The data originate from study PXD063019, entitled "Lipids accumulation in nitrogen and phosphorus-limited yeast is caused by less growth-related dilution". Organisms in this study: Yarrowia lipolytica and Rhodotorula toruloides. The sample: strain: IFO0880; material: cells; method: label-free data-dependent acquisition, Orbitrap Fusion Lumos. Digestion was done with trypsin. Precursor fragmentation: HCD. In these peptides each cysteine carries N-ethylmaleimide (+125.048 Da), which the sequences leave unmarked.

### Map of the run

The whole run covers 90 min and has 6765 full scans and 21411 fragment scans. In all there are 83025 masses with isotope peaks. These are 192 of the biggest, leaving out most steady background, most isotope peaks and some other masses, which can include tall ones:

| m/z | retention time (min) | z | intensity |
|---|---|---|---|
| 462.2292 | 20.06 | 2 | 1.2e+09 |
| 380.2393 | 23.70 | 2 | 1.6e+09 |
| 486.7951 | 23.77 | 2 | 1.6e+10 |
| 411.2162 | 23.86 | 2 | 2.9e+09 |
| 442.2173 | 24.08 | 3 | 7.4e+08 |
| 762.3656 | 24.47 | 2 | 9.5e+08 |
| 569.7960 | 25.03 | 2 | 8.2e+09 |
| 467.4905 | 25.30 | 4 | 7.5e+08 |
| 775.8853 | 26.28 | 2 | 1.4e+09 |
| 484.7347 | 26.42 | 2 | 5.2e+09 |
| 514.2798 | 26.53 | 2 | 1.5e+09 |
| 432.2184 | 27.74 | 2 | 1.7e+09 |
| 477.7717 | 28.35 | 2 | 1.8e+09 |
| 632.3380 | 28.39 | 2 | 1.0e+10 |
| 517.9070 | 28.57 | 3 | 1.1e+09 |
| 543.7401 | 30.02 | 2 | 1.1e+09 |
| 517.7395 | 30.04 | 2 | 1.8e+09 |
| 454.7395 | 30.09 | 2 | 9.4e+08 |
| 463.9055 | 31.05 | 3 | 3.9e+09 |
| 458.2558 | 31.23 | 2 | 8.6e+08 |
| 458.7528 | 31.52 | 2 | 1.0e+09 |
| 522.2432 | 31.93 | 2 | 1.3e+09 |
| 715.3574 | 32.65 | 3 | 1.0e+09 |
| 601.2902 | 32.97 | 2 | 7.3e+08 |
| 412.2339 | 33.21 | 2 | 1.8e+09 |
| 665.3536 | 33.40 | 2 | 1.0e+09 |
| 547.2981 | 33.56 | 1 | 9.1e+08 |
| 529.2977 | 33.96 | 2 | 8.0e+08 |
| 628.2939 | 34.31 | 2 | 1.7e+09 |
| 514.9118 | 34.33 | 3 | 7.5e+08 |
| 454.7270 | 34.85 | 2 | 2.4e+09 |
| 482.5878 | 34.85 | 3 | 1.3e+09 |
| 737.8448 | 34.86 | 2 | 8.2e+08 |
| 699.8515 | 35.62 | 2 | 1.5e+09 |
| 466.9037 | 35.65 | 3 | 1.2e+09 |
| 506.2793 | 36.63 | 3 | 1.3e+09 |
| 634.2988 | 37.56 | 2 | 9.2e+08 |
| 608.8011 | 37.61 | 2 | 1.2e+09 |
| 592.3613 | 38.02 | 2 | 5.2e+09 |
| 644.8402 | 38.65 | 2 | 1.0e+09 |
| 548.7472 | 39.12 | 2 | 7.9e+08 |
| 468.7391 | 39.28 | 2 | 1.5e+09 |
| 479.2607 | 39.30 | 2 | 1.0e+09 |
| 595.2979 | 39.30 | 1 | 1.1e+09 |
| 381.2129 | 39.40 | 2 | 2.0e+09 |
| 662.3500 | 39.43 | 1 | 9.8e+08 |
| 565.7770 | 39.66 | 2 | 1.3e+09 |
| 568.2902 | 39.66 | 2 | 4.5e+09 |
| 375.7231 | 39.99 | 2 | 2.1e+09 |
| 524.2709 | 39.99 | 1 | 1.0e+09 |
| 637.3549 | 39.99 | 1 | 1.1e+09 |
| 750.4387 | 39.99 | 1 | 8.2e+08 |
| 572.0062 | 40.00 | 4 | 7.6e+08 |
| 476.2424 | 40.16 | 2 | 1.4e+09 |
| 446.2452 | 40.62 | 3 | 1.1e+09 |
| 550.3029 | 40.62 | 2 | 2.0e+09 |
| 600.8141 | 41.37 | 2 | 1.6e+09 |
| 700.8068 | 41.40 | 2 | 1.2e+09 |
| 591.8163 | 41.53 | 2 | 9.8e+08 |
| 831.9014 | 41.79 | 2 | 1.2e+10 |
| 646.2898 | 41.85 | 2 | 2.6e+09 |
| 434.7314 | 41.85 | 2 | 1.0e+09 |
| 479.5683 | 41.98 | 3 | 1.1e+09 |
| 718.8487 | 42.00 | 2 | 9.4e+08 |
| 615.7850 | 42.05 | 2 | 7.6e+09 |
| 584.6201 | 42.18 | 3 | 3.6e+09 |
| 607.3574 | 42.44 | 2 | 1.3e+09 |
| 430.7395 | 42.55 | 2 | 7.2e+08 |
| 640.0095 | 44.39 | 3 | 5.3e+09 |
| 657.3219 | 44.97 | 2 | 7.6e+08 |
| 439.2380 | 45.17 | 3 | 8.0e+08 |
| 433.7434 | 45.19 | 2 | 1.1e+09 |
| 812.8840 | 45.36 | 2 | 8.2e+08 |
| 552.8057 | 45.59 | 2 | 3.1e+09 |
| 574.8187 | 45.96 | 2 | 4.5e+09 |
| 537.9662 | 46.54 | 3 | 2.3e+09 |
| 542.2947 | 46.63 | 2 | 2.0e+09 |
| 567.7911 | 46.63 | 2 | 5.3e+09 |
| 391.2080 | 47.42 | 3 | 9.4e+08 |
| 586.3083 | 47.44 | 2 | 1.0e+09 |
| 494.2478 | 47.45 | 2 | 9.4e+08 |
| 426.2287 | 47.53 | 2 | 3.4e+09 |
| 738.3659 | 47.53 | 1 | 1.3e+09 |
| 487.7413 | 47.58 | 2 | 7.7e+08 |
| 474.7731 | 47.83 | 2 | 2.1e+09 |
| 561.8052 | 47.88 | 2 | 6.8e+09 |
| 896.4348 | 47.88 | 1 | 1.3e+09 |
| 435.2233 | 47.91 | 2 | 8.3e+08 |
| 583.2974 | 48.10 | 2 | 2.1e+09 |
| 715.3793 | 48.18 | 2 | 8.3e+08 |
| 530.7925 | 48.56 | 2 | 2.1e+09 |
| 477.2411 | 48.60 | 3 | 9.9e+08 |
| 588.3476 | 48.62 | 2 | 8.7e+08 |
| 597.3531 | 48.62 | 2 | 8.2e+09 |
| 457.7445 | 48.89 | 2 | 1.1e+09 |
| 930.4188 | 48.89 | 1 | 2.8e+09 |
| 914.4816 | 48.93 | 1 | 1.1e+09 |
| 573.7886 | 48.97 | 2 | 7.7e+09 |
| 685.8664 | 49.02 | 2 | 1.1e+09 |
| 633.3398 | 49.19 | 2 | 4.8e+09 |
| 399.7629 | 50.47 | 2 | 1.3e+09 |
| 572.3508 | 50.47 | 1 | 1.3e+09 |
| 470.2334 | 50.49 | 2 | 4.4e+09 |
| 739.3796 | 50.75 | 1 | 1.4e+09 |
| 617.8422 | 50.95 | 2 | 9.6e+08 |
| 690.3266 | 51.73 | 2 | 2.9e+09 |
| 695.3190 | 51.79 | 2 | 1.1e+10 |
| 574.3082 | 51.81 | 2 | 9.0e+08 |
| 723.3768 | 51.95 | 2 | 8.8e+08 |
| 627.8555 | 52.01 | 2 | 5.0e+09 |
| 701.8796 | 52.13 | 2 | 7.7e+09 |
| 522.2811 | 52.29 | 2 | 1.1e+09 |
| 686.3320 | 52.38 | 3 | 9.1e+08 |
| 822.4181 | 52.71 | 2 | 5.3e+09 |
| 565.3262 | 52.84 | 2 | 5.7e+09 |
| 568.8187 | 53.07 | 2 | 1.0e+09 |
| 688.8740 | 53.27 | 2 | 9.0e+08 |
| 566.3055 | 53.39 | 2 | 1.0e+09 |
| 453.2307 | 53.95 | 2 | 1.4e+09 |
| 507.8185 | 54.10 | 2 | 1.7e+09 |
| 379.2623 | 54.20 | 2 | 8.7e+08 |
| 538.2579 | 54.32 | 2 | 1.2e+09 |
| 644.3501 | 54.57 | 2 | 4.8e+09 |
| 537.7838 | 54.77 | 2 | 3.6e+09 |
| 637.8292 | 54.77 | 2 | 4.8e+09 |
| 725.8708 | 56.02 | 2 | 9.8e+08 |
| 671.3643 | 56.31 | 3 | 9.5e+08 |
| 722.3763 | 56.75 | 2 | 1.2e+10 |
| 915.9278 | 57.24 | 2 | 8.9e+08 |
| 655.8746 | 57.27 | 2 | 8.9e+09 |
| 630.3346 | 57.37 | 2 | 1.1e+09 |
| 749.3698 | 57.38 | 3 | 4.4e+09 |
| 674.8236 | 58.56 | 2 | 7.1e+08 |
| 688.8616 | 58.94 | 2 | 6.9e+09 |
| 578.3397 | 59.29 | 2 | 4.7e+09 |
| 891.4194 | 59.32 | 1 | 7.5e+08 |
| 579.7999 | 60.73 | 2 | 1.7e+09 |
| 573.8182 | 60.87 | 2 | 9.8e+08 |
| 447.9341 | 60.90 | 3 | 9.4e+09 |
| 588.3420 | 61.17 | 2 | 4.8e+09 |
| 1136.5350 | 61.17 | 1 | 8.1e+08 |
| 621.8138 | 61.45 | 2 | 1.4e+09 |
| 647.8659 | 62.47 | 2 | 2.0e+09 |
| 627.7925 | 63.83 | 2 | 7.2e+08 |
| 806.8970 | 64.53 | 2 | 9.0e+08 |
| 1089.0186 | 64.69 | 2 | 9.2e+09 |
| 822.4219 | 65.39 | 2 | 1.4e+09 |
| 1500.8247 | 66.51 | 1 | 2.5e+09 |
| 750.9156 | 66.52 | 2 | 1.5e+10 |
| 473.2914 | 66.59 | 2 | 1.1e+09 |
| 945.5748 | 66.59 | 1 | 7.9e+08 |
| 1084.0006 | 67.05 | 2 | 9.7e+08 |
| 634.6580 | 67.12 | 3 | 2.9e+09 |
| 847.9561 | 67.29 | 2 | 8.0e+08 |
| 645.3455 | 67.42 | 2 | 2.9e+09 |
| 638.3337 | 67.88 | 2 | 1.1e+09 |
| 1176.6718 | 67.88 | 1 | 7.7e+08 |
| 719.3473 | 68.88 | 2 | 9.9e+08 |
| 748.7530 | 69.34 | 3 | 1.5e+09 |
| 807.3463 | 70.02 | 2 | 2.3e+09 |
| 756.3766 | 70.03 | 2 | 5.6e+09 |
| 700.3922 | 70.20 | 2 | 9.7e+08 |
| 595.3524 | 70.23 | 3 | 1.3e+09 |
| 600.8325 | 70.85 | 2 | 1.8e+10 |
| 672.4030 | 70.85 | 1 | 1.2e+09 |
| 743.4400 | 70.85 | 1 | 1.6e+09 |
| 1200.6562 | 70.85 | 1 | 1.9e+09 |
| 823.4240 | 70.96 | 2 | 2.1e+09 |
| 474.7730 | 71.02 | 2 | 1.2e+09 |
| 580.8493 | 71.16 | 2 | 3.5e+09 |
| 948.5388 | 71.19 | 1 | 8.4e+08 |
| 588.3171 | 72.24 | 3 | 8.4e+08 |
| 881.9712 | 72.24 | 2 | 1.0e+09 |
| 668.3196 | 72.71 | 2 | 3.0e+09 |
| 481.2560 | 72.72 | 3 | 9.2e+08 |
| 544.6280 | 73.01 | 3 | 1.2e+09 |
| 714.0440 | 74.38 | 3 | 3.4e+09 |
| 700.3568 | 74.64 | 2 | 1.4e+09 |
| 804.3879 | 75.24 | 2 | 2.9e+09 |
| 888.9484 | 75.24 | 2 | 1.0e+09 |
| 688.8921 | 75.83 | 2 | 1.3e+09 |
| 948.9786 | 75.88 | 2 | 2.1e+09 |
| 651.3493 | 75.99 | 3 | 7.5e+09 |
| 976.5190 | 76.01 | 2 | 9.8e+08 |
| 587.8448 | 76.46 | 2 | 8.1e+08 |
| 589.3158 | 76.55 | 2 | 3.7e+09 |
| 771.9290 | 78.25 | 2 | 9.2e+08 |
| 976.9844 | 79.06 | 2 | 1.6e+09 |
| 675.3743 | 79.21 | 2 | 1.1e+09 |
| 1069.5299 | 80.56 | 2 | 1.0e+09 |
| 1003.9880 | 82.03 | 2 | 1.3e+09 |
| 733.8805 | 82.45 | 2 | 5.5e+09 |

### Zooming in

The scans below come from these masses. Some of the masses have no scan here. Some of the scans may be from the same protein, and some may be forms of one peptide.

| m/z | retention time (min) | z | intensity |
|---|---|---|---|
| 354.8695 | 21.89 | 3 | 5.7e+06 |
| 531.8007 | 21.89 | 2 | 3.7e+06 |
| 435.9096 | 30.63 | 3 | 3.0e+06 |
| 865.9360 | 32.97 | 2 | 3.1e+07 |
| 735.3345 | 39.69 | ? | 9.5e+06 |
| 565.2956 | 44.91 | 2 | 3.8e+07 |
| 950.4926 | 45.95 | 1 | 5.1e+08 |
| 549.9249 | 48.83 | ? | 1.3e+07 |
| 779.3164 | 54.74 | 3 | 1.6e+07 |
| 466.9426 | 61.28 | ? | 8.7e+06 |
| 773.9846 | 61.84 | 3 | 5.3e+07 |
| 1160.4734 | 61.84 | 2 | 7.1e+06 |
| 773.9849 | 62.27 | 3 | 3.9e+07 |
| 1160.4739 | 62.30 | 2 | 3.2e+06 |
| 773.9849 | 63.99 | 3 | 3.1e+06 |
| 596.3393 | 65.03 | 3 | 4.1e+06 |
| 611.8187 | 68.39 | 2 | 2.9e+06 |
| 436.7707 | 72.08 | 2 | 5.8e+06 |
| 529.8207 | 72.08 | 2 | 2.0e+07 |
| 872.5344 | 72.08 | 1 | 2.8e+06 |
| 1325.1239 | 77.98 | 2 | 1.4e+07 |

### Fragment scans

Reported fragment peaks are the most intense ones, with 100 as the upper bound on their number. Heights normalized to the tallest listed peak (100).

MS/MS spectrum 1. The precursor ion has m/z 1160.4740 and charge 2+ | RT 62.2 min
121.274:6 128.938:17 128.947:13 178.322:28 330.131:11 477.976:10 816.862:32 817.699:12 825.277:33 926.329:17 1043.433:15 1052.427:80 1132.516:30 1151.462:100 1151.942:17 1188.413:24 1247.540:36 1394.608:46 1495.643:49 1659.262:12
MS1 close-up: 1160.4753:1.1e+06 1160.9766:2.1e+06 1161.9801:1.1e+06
Proposed peptides:
#1 TDGGCEHTFDCTGNVQVMR	good
Annotation: y13++ at 816.86; b7 at 825.28; b8 at 926.33; y17-H2O++ at 1043.43; y17++ at 1052.43; y9 at 1132.52; precursor-H2O++ at 1151.46; precursor-NH3++ at 1151.94; b10 at 1188.41; y10 at 1247.54; y11 at 1394.61; y12 at 1495.64

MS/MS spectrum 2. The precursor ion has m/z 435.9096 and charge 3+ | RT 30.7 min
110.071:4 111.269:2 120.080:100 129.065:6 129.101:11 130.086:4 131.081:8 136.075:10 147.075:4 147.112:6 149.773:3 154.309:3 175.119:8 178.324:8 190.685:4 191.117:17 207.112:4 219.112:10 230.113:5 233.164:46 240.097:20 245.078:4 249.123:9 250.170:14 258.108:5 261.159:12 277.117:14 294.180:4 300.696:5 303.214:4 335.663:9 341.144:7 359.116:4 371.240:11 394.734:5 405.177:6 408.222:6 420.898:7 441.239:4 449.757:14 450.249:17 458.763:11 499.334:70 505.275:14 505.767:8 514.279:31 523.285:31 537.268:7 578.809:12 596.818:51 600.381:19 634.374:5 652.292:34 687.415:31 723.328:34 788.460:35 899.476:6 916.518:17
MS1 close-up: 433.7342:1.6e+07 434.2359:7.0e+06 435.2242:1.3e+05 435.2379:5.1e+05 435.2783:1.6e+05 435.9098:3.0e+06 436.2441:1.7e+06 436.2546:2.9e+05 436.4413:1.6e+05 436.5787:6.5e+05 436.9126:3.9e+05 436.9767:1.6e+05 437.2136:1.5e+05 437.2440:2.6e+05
Proposed peptides:
#1 LFEQTSTPVRK	firm
Annotation: Imm-F at 120.08; y1-H2O at 129.10; y1-NH3 at 130.09; y1 at 147.11; int QT at 230.11; a2 at 233.16; int EQ-H2O at 240.10; int FE-CO at 249.12; y4++ at 250.17; int EQ at 258.11; b2 at 261.16; int FE at 277.12; y5++ at 300.70; y2 at 303.21; y7++ at 394.73; int FEQ at 405.18; y8-H2O++ at 449.76; y8-NH3++ at 450.25; y8++ at 458.76; y4 at 499.33; y9-H2O++ at 514.28; y9++ at 523.29; y10++ at 596.82; y5 at 600.38; y6 at 687.42; y7 at 788.46; y8 at 916.52
Apparently also in the isolation window: FADENFK, 2+, precursor 435.70. Ions: b2 at 219.11; y2 at 294.18; y3 at 408.22; y4 at 537.27; y5 at 652.29; y6 at 723.33

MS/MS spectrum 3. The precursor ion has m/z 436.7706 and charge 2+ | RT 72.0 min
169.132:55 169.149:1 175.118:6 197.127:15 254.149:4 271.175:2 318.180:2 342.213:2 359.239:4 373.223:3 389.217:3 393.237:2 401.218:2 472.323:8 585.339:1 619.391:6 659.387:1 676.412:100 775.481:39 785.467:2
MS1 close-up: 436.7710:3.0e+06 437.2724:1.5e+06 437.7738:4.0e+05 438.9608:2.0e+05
Proposed peptides:
#1 PVGFLAIR	firm
Annotation: a2 at 169.13; y1 at 175.12; b2 at 197.13; b3 at 254.15; y2-NH3 at 271.18; int GFL at 318.18; y3-NH3 at 342.21; y3 at 359.24; a4 at 373.22; int GFLA at 389.22; b4 at 401.22; y4 at 472.32; b6 at 585.34; y5 at 619.39; y6-NH3 at 659.39; y6 at 676.41; y7 at 775.48

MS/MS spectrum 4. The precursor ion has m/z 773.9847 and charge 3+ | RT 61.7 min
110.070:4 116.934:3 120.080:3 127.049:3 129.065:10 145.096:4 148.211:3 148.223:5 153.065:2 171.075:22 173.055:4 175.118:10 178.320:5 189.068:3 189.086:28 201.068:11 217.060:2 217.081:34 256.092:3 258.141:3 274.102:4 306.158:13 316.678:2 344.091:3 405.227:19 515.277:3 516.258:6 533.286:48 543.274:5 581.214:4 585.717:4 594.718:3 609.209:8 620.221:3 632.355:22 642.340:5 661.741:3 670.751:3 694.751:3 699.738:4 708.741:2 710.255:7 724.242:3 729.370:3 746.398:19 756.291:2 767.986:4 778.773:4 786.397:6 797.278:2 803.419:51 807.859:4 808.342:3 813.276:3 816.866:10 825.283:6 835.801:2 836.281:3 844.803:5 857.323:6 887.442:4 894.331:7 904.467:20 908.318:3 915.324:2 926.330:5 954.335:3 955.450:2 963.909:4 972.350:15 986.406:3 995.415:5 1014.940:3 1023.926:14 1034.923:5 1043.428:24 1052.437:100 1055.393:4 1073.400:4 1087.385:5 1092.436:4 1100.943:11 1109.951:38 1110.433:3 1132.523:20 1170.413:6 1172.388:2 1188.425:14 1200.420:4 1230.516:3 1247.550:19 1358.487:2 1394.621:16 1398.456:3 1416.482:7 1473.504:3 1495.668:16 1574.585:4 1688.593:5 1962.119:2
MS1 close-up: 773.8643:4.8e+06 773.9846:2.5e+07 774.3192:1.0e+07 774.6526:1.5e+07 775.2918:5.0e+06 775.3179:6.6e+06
The same neutral mass as scan 1, at another charge. The peaks in common include that scan's b8, b10, y9, y10, y11, y12, y13++ and y17++.
Proposed peptides:
#1 TDGGCEHTFDCTGNVQVMR	firm
Annotation: Imm-H at 110.07; Imm-F at 120.08; int DG at 173.06; y1 at 175.12; a2 at 189.09; b2 at 217.08; b3-H2O at 256.09; b3 at 274.10; y2 at 306.16; y5++ at 316.68; int DC at 344.09; y3 at 405.23; y4-H2O at 515.28; y4-NH3 at 516.26; y4 at 533.29; b10-H2O++ at 585.72; b10++ at 594.72; y5 at 632.36; b11-H2O++ at 699.74; b11++ at 708.74; y6-NH3 at 729.37; y6 at 746.40; precursor-H2O+++ at 767.99; b13-H2O++ at 778.77; y7-NH3 at 786.40; y7 at 803.42; y13-H2O++ at 807.86; y13++ at 816.87; b7 at 825.28; b14-H2O++ at 835.80; b14-NH3++ at 836.28; b14++ at 844.80; y8-NH3 at 887.44; b15++ at 894.33; y8 at 904.47; b8-H2O at 908.32; b8 at 926.33; y15-H2O++ at 986.41; y15++ at 995.42; y16++ at 1023.93; y17-H2O++ at 1043.43; y17++ at 1052.44; b9-H2O at 1055.39; b9 at 1073.40; y18-H2O++ at 1100.94; y18++ at 1109.95; y9 at 1132.52; b10-H2O at 1170.41; b10 at 1188.43; y10-NH3 at 1230.52; y10 at 1247.55; y11 at 1394.62; b11 at 1416.48; y12 at 1495.67; b14 at 1688.59

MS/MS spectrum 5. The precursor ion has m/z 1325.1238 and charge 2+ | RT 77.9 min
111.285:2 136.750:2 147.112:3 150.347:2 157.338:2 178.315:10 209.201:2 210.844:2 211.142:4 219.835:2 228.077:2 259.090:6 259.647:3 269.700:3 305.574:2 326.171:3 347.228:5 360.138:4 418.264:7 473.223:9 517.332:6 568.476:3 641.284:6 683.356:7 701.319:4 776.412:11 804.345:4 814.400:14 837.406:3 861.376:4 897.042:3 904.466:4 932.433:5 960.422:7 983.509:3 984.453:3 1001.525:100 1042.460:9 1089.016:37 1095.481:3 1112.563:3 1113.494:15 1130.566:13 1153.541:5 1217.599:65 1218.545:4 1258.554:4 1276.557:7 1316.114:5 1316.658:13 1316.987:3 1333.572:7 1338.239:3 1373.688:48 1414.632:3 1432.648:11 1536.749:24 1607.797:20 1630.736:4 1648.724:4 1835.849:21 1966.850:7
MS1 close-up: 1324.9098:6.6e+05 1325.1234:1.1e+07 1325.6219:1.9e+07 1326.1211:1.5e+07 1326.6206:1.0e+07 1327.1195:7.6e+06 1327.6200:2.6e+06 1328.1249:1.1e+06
Proposed peptides:
#1 LTEEPLMCAYGVSEPGAGSDVASIK	firm
Annotation: y1 at 147.11; int PL at 211.14; int EE at 259.09; b3-H2O at 326.17; y3 at 347.23; int TEE at 360.14; y4 at 418.26; b4 at 473.22; y5 at 517.33; b6 at 683.36; y8 at 776.41; int PLMCAY at 804.35; b7 at 814.40; y10 at 904.47; y11-H2O at 983.51; y11 at 1001.53; b8 at 1042.46; y21++ at 1089.02; b9-H2O at 1095.48; y12-H2O at 1112.56; b9 at 1113.49; y12 at 1130.57; y22++ at 1153.54; y13 at 1217.60; b10-H2O at 1258.55; b10 at 1276.56; precursor-H2O++ at 1316.11; y14 at 1316.66; b11 at 1333.57; y15 at 1373.69; b12-H2O at 1414.63; b12 at 1432.65; y16 at 1536.75; y17 at 1607.80; b14 at 1648.72; y18 at 1835.85

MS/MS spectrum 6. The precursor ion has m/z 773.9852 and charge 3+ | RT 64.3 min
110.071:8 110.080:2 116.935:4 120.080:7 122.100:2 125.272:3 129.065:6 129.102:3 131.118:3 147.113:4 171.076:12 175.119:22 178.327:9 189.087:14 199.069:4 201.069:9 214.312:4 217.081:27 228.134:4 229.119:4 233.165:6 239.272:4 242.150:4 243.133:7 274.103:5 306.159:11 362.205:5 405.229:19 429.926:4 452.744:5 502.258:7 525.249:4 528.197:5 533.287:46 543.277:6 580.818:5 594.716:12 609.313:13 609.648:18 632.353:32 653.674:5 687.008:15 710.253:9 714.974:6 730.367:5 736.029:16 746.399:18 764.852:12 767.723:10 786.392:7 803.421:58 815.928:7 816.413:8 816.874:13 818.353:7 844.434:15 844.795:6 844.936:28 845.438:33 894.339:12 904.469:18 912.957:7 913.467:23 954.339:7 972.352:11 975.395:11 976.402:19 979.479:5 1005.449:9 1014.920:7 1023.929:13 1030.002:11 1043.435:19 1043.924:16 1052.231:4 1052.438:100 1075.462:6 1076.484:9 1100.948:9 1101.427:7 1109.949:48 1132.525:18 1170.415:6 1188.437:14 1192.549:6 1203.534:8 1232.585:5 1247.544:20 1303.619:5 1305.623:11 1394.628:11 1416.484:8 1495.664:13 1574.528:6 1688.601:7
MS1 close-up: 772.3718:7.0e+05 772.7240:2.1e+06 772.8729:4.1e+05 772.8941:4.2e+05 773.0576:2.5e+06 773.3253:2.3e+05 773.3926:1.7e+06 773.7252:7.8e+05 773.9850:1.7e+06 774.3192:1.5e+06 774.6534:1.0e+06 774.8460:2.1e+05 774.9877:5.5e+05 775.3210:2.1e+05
Same neutral mass as scan 1, in a different charge state, but 2 min later. The peaks in common include that scan's b10, y9, y10, y11, y12, y13++ and y17++.
Proposed peptides:
#1 TDGGCEHTFDCTGNVQVMR	firm
Annotation: Imm-H at 110.07; Imm-F at 120.08; y1 at 175.12; a2 at 189.09; b2-H2O at 199.07; b2 at 217.08; int VQ at 228.13; b3 at 274.10; y2 at 306.16; y3 at 405.23; y8++ at 452.74; b9-H2O++ at 528.20; y4 at 533.29; b10++ at 594.72; y5 at 632.35; y6 at 746.40; y7-NH3 at 786.39; y7 at 803.42; y13++ at 816.87; b14++ at 844.80; b15++ at 894.34; y8 at 904.47; y16-H2O++ at 1014.92; y16++ at 1023.93; y17-H2O++ at 1043.44; y17-NH3++ at 1043.92; y17++ at 1052.44; y18-H2O++ at 1100.95; y18-NH3++ at 1101.43; y18++ at 1109.95; y9 at 1132.53; b10-H2O at 1170.42; b10 at 1188.44; y10 at 1247.54; y11 at 1394.63; b11 at 1416.48; y12 at 1495.66; b14 at 1688.60

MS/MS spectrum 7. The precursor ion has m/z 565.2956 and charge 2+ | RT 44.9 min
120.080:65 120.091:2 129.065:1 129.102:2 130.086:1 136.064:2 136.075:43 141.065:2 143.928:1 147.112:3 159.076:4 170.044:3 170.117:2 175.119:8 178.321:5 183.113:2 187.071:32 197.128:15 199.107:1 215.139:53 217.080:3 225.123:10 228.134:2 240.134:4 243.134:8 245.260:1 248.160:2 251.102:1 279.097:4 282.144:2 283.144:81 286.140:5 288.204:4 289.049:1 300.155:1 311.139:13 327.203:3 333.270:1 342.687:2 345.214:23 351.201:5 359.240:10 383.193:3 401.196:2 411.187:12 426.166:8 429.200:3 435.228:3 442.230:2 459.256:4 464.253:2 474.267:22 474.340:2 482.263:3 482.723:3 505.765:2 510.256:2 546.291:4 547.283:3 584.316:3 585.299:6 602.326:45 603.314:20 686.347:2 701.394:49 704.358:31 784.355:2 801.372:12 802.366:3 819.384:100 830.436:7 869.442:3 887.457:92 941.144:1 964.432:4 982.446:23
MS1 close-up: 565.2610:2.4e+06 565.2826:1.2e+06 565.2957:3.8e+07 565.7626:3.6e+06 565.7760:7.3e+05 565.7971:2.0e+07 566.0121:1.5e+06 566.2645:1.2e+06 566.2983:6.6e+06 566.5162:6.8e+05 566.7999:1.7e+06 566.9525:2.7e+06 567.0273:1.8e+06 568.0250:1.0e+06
Proposed peptides:
#1 EIGEVQDALR	firm
Annotation: y1 at 175.12; a2 at 215.14; b2-H2O at 225.12; b2 at 243.13; b3-H2O at 282.14; int GEV at 286.14; y2 at 288.20; b3 at 300.16; y6-NH3++ at 342.69; y6++ at 351.20; y3 at 359.24; b4-H2O at 411.19; b4 at 429.20; y8-H2O++ at 435.23; y4 at 474.27; b5-H2O at 510.26; y5-H2O at 584.32; y5-NH3 at 585.30; y5 at 602.33; y6 at 701.39; y7 at 830.44; y8-H2O at 869.44; y8 at 887.46

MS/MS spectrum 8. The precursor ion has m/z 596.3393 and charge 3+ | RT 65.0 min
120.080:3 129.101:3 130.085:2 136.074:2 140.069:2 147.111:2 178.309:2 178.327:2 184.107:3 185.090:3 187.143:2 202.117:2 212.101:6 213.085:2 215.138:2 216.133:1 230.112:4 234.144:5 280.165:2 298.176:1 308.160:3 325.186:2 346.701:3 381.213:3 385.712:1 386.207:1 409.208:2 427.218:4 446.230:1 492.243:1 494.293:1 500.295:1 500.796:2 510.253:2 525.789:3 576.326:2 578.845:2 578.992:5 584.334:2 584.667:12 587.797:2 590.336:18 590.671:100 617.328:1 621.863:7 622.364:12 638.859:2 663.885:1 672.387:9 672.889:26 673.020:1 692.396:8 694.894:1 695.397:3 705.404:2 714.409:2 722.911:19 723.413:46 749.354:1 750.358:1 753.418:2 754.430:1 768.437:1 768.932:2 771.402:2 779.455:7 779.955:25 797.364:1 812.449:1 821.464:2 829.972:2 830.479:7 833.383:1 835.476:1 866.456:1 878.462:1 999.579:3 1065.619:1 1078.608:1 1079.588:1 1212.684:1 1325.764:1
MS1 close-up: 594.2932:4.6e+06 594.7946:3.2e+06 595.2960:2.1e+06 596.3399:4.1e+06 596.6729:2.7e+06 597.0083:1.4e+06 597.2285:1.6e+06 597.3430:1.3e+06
Proposed peptides:
#1 QTITTSRPPLPTLFSK	firm
Annotation: Imm-F at 120.08; y1-H2O at 129.10; y1-NH3 at 130.09; y1 at 147.11; int TI-CO at 187.14; a2 at 202.12; b2-H2O at 212.10; b2-NH3 at 213.09; int TI at 215.14; y2-H2O at 216.13; b2 at 230.11; y2 at 234.14; y5++ at 298.18; b3-H2O at 325.19; y6++ at 346.70; y3 at 381.21; b7-H2O++ at 385.71; b7-NH3++ at 386.21; b4-NH3 at 427.22; int TTSR at 446.23; y4 at 494.29; y9++ at 500.30; precursor-H2O+++ at 590.34; precursor-NH3+++ at 590.67; y11++ at 621.86; y12++ at 672.39; y6 at 692.40; b13-H2O++ at 694.89; b13-NH3++ at 695.40; y13++ at 722.91; b14-H2O++ at 768.44; b14-NH3++ at 768.93; b7-NH3 at 771.40; y14++ at 779.46; b15-NH3++ at 812.45; y15-NH3++ at 821.46; y15++ at 829.97; y9 at 999.58; y12-H2O at 1325.76

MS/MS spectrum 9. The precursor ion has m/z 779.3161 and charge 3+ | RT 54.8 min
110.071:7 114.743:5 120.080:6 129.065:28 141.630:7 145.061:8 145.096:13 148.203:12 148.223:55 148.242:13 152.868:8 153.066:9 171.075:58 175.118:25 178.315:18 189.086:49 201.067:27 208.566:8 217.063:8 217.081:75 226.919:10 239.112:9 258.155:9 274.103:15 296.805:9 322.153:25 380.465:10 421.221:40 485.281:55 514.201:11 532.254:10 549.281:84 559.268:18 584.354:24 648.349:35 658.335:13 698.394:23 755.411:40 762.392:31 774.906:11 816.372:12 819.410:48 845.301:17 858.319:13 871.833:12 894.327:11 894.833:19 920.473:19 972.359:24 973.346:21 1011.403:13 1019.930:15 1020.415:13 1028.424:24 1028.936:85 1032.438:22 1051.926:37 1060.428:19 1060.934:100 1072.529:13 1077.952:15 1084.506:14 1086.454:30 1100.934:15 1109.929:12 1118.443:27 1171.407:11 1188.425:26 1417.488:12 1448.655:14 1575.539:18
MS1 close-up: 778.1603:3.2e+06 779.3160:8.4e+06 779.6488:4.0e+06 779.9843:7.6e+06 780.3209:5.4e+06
Relative to scan 6, this peptide measures about 15.99 Da heavier. The peaks in common include scan 6's b2, b3, b10, b15++ and y1. Shifted by that mass: that scan's y2 to 322.15, y3 to 421.22, y4 to 549.28, y5 to 648.35, y6 to 762.39.
Proposed peptides:
#1 TDGGCEHTFDCTGNVQVM(+15.99)R	firm
Annotation: Imm-H at 110.07; Imm-F at 120.08; y2-NH3++ at 153.07; y1 at 175.12; a2 at 189.09; b2 at 217.08; y2-CH4SO at 258.16; b3 at 274.10; y2 at 322.15; y3 at 421.22; y4-CH4SO at 485.28; y4-NH3 at 532.25; y4 at 549.28; y5 at 648.35; y6-CH4SO at 698.39; y7-CH4SO at 755.41; y6 at 762.39; y7 at 819.41; b15++ at 894.33; b15++ isotope at 894.83; y8 at 920.47; y17-NH3++ at 1051.93; y17++ at 1060.43; b10 at 1188.43

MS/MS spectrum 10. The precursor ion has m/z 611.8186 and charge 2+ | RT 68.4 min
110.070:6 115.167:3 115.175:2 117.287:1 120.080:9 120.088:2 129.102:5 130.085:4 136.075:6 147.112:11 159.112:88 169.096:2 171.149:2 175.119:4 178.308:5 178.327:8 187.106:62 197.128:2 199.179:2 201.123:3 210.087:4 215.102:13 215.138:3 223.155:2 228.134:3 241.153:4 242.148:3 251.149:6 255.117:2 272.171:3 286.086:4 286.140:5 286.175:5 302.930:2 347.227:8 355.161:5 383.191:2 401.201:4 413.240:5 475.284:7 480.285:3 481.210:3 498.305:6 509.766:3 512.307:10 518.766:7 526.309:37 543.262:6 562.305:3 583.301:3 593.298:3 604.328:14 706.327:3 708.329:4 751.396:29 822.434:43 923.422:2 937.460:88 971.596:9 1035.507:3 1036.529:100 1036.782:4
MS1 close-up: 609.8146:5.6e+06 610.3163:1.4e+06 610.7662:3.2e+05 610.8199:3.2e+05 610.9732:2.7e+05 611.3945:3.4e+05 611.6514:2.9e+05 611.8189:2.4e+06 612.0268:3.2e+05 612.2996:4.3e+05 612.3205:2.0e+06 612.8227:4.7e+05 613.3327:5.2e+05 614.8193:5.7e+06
Proposed peptides:
#1 SVVDAFEQSLK	firm
Annotation: Imm-F at 120.08; y1-H2O at 129.10; y1-NH3 at 130.09; y1 at 147.11; a2 at 159.11; b2-H2O at 169.10; b2 at 187.11; int SL at 201.12; int VD at 215.10; int VDA at 286.14; b3 at 286.18; y3 at 347.23; b4-H2O at 383.19; b4 at 401.20; y4 at 475.28; y9-H2O++ at 509.77; y9++ at 518.77; y5 at 604.33; y6 at 751.40; y7 at 822.43; y8 at 937.46; y9 at 1036.53

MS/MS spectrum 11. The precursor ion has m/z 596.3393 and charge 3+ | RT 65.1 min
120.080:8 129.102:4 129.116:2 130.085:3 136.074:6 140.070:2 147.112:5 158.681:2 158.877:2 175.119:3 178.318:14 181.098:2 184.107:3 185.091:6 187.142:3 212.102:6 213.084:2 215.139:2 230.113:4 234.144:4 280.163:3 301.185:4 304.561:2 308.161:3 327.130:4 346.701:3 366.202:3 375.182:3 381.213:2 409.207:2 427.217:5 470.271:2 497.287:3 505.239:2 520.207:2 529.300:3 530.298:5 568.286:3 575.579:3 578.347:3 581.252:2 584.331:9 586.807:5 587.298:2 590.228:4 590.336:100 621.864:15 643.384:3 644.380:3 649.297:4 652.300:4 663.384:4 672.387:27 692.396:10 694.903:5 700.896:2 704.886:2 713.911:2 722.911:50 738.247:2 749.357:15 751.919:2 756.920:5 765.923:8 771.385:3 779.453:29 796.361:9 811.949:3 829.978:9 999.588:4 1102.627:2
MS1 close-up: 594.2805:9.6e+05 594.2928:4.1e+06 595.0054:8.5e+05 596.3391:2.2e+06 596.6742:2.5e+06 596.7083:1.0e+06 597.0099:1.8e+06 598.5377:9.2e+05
The same precursor as scan 8 and at about the same time. Shared peaks include scan 8's y6, y6++, y9, y11++, y12++, y13++, y14++ and y15++.
Proposed peptides:
#1 QTITTSRPPLPTLFSK	firm
Annotation: Imm-F at 120.08; y1-H2O at 129.10; y1-NH3 at 130.09; y1 at 147.11; int TI-CO at 187.14; b2-H2O at 212.10; b2-NH3 at 213.08; int TI at 215.14; b2 at 230.11; y2 at 234.14; y6++ at 346.70; y3 at 381.21; b4-NH3 at 427.22; y10++ at 578.35; precursor-H2O+++ at 590.34; y11++ at 621.86; y12-H2O++ at 663.38; y12++ at 672.39; y6 at 692.40; b13-H2O++ at 694.90; y13-H2O++ at 713.91; y13++ at 722.91; y14++ at 779.45; b15-H2O++ at 811.95; y15++ at 829.98; y9 at 999.59

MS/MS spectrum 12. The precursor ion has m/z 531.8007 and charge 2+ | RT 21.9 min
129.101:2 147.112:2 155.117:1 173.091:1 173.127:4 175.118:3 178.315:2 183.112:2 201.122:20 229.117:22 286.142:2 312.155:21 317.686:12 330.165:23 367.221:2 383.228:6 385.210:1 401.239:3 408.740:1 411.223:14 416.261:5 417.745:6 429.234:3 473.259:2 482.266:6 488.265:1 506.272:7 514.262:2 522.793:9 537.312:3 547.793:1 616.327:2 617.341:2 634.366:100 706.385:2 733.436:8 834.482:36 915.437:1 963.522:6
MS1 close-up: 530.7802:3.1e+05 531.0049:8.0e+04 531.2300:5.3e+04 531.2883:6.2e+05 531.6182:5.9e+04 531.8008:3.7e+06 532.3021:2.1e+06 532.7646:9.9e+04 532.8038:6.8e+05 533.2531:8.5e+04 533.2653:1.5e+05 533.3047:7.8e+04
Proposed peptides:
#1 VETVPAYRK	firm
Annotation: y1-H2O at 129.10; y1 at 147.11; a2 at 201.12; b2 at 229.12; b3-H2O at 312.16; y5++ at 317.69; b3 at 330.17; y6++ at 367.22; a4 at 401.24; y7-H2O++ at 408.74; b4-H2O at 411.22; y7++ at 417.75; b4 at 429.23; y8-H2O++ at 473.26; y8++ at 482.27; int PAYR at 488.27; precursor-H2O++ at 522.79; y4 at 537.31; y5-NH3 at 617.34; y5 at 634.37; y6 at 733.44; y7 at 834.48; y8 at 963.52

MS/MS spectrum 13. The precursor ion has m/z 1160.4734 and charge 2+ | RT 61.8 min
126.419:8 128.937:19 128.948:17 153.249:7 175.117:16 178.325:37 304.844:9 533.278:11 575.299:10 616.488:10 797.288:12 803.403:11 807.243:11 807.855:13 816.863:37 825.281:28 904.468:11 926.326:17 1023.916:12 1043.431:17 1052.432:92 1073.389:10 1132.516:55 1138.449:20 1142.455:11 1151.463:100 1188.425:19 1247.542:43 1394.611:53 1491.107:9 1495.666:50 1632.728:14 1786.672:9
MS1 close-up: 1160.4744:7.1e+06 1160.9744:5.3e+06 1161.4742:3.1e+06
Same neutral mass as scan 4, at another charge and at about the same time. The peaks in common include that scan's y8, y9, y10, y11, y12, y13++, y16++ and y17++.
Proposed peptides:
#1 TDGGCEHTFDCTGNVQVMR	firm
Annotation: y1 at 175.12; y4 at 533.28; a7 at 797.29; y7 at 803.40; y13-H2O++ at 807.86; y13++ at 816.86; b7 at 825.28; y8 at 904.47; b8 at 926.33; y16++ at 1023.92; y17-H2O++ at 1043.43; y17++ at 1052.43; b9 at 1073.39; y9 at 1132.52; precursor-H2O++ at 1151.46; b10 at 1188.43; y10 at 1247.54; y11 at 1394.61; y12 at 1495.67; y13 at 1632.73

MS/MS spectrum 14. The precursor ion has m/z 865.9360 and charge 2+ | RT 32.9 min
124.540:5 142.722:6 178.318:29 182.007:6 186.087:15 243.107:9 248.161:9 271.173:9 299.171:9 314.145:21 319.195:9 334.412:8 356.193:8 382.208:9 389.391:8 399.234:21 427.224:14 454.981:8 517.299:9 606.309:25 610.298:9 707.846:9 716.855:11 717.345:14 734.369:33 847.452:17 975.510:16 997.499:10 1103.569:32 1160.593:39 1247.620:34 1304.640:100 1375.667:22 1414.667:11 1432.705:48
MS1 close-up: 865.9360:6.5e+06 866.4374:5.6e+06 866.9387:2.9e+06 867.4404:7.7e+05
Proposed peptides:
#1 GGALGAGSGGAQIQGTEATK	firm
Annotation: b3 at 186.09; y2 at 248.16; b4 at 299.17; int GGAQ at 314.15; y3 at 319.20; b5 at 356.19; y6 at 606.31; b9-H2O at 610.30; y16-H2O++ at 707.85; y16++ at 716.86; y7-NH3 at 717.35; y7 at 734.37; y8 at 847.45; y9 at 975.51; b13 at 997.50; y11 at 1103.57; y12 at 1160.59; y13 at 1247.62; y14 at 1304.64; y15 at 1375.67; y16 at 1432.71

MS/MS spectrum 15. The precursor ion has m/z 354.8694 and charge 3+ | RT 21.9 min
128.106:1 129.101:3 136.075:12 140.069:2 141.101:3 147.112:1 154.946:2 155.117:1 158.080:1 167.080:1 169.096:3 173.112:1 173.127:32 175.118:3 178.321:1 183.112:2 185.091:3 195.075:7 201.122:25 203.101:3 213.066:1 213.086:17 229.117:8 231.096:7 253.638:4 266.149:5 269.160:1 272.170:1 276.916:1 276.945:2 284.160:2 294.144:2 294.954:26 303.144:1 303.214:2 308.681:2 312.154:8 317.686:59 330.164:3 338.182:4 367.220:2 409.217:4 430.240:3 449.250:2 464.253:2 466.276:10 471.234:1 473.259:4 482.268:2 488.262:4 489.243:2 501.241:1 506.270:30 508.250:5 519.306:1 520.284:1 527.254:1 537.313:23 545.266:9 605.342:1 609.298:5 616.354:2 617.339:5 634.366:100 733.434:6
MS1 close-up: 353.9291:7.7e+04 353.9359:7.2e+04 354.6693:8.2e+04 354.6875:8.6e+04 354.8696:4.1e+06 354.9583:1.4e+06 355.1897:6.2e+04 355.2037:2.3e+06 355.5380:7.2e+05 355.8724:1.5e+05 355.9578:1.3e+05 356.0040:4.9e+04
The same neutral mass as scan 12, at another charge and at about the same time. Recurring here: scan 12's b3, y1, y4, y5, y5++, y6, y6++ and y8++.
Proposed peptides:
#1 VETVPAYRK	firm
Annotation: y1-H2O at 129.10; Imm-Y at 136.08; int PA-CO at 141.10; y1 at 147.11; int PA at 169.10; a2 at 201.12; int ET-CO at 203.10; int ET-H2O at 213.09; b2 at 229.12; int ET at 231.10; y4++ at 269.16; y2 at 303.21; b3-H2O at 312.15; y5++ at 317.69; b3 at 330.16; y6++ at 367.22; y3-NH3 at 449.25; y3 at 466.28; y8-H2O++ at 473.26; y8++ at 482.27; int PAYR at 488.26; y4-H2O at 519.31; y4-NH3 at 520.28; y4 at 537.31; y5-NH3 at 617.34; y5 at 634.37; y6 at 733.43

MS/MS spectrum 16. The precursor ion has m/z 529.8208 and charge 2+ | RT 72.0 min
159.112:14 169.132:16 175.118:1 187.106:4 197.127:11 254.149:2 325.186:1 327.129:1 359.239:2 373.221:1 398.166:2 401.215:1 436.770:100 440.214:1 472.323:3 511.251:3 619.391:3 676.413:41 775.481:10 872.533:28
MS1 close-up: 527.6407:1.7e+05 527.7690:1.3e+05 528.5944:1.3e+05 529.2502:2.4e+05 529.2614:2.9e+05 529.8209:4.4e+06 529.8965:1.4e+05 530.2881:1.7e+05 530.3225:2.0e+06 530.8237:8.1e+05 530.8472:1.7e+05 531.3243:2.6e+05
Compared with scan 3, the neutral mass is about 186.10 Da heavier. The two peak together, so the shorter may have broken off the longer in the ion source. The peaks in common include scan 3's y1, y3, y4, y5, y6 and y7.
Proposed peptides:
#1 SVPVGFLAIR	firm
Annotation: a2 at 159.11; int VP-CO at 169.13; y1 at 175.12; b2 at 187.11; int VP at 197.13; int PVG at 254.15; y3 at 359.24; int PVGF at 401.22; y8++ at 436.77; y4 at 472.32; y5 at 619.39; y6 at 676.41; y7 at 775.48; y8 at 872.53

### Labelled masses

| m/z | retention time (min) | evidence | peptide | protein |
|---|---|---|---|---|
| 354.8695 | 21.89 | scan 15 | VETVPAYRK | FGENESH: predicted gene_7.252 protein (A0A0K3CLC9) |
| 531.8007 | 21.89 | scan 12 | VETVPAYRK | FGENESH: predicted gene_7.252 protein (A0A0K3CLC9) |
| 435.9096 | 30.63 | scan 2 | LFEQTSTPVRK | FGENESH: predicted gene_7.252 protein (A0A0K3CLC9) |
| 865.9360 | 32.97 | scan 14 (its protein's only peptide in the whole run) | GGALGAGSGGAQIQGTEATK | cytochrome-b5 reductase (A0A0K3CDE6) (rests on one peptide) |
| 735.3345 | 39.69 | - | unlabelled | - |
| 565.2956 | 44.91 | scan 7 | EIGEVQDALR | Nucleoporin protein Ndc1-Nup (A0A2T0A6T4) |
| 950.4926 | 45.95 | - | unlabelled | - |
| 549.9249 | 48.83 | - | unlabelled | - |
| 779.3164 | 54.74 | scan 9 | TDGGCEHTFDCTGNVQVM(+15.99)R | S-(hydroxymethyl)glutathione dehydrogenase (A0A061B927) |
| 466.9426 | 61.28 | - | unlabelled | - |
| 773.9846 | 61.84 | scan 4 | TDGGCEHTFDCTGNVQVMR | S-(hydroxymethyl)glutathione dehydrogenase (A0A061B927) |
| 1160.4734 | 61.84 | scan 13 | TDGGCEHTFDCTGNVQVMR | S-(hydroxymethyl)glutathione dehydrogenase (A0A061B927) |
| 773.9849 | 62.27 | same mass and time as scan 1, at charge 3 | TDGGCEHTFDCTGNVQVMR | S-(hydroxymethyl)glutathione dehydrogenase (A0A061B927) |
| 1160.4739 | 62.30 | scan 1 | TDGGCEHTFDCTGNVQVMR | S-(hydroxymethyl)glutathione dehydrogenase (A0A061B927) |
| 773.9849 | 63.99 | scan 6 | TDGGCEHTFDCTGNVQVMR | S-(hydroxymethyl)glutathione dehydrogenase (A0A061B927) |
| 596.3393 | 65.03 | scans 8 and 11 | QTITTSRPPLPTLFSK | Nucleoporin protein Ndc1-Nup (A0A2T0A6T4) |
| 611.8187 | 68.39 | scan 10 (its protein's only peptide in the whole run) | SVVDAFEQSLK | RHTO0S02e00364g1_1 (A0A061ANM5) (rests on one peptide) |
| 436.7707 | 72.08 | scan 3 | PVGFLAIR | OsmC family protein (A0A511KCX9) |
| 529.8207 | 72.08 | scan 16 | SVPVGFLAIR | OsmC family protein (A0A511KCX9) |
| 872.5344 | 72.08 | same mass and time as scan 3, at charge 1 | PVGFLAIR | OsmC family protein (A0A511KCX9) |
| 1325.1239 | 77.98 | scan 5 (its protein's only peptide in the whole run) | LTEEPLMCAYGVSEPGAGSDVASIK | Medium-chain specific acyl-CoA dehydrogenase, mitochondrial (A0A2T0AGM9) (rests on one peptide) |

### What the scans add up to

- Scans 2, 12 and 15: 2 peptides of FGENESH: predicted gene_7.252 protein (FGENESH: predicted gene_7.252, A0A0K3CLC9). These scans cover residues 899-909 and 1151-1159 of its 1375 residues.
- Scans 3 and 16: 2 peptides of OsmC family protein (Rt10032_c04g1852, A0A511KCX9). These scans cover residues 118-127 of its 170 residues.
- Scans 7, 8 and 11: 2 peptides of Nucleoporin protein Ndc1-Nup (AAT19DRAFT_15277, A0A2T0A6T4). These scans cover residues 109-124 and 639-648 of its 684 residues.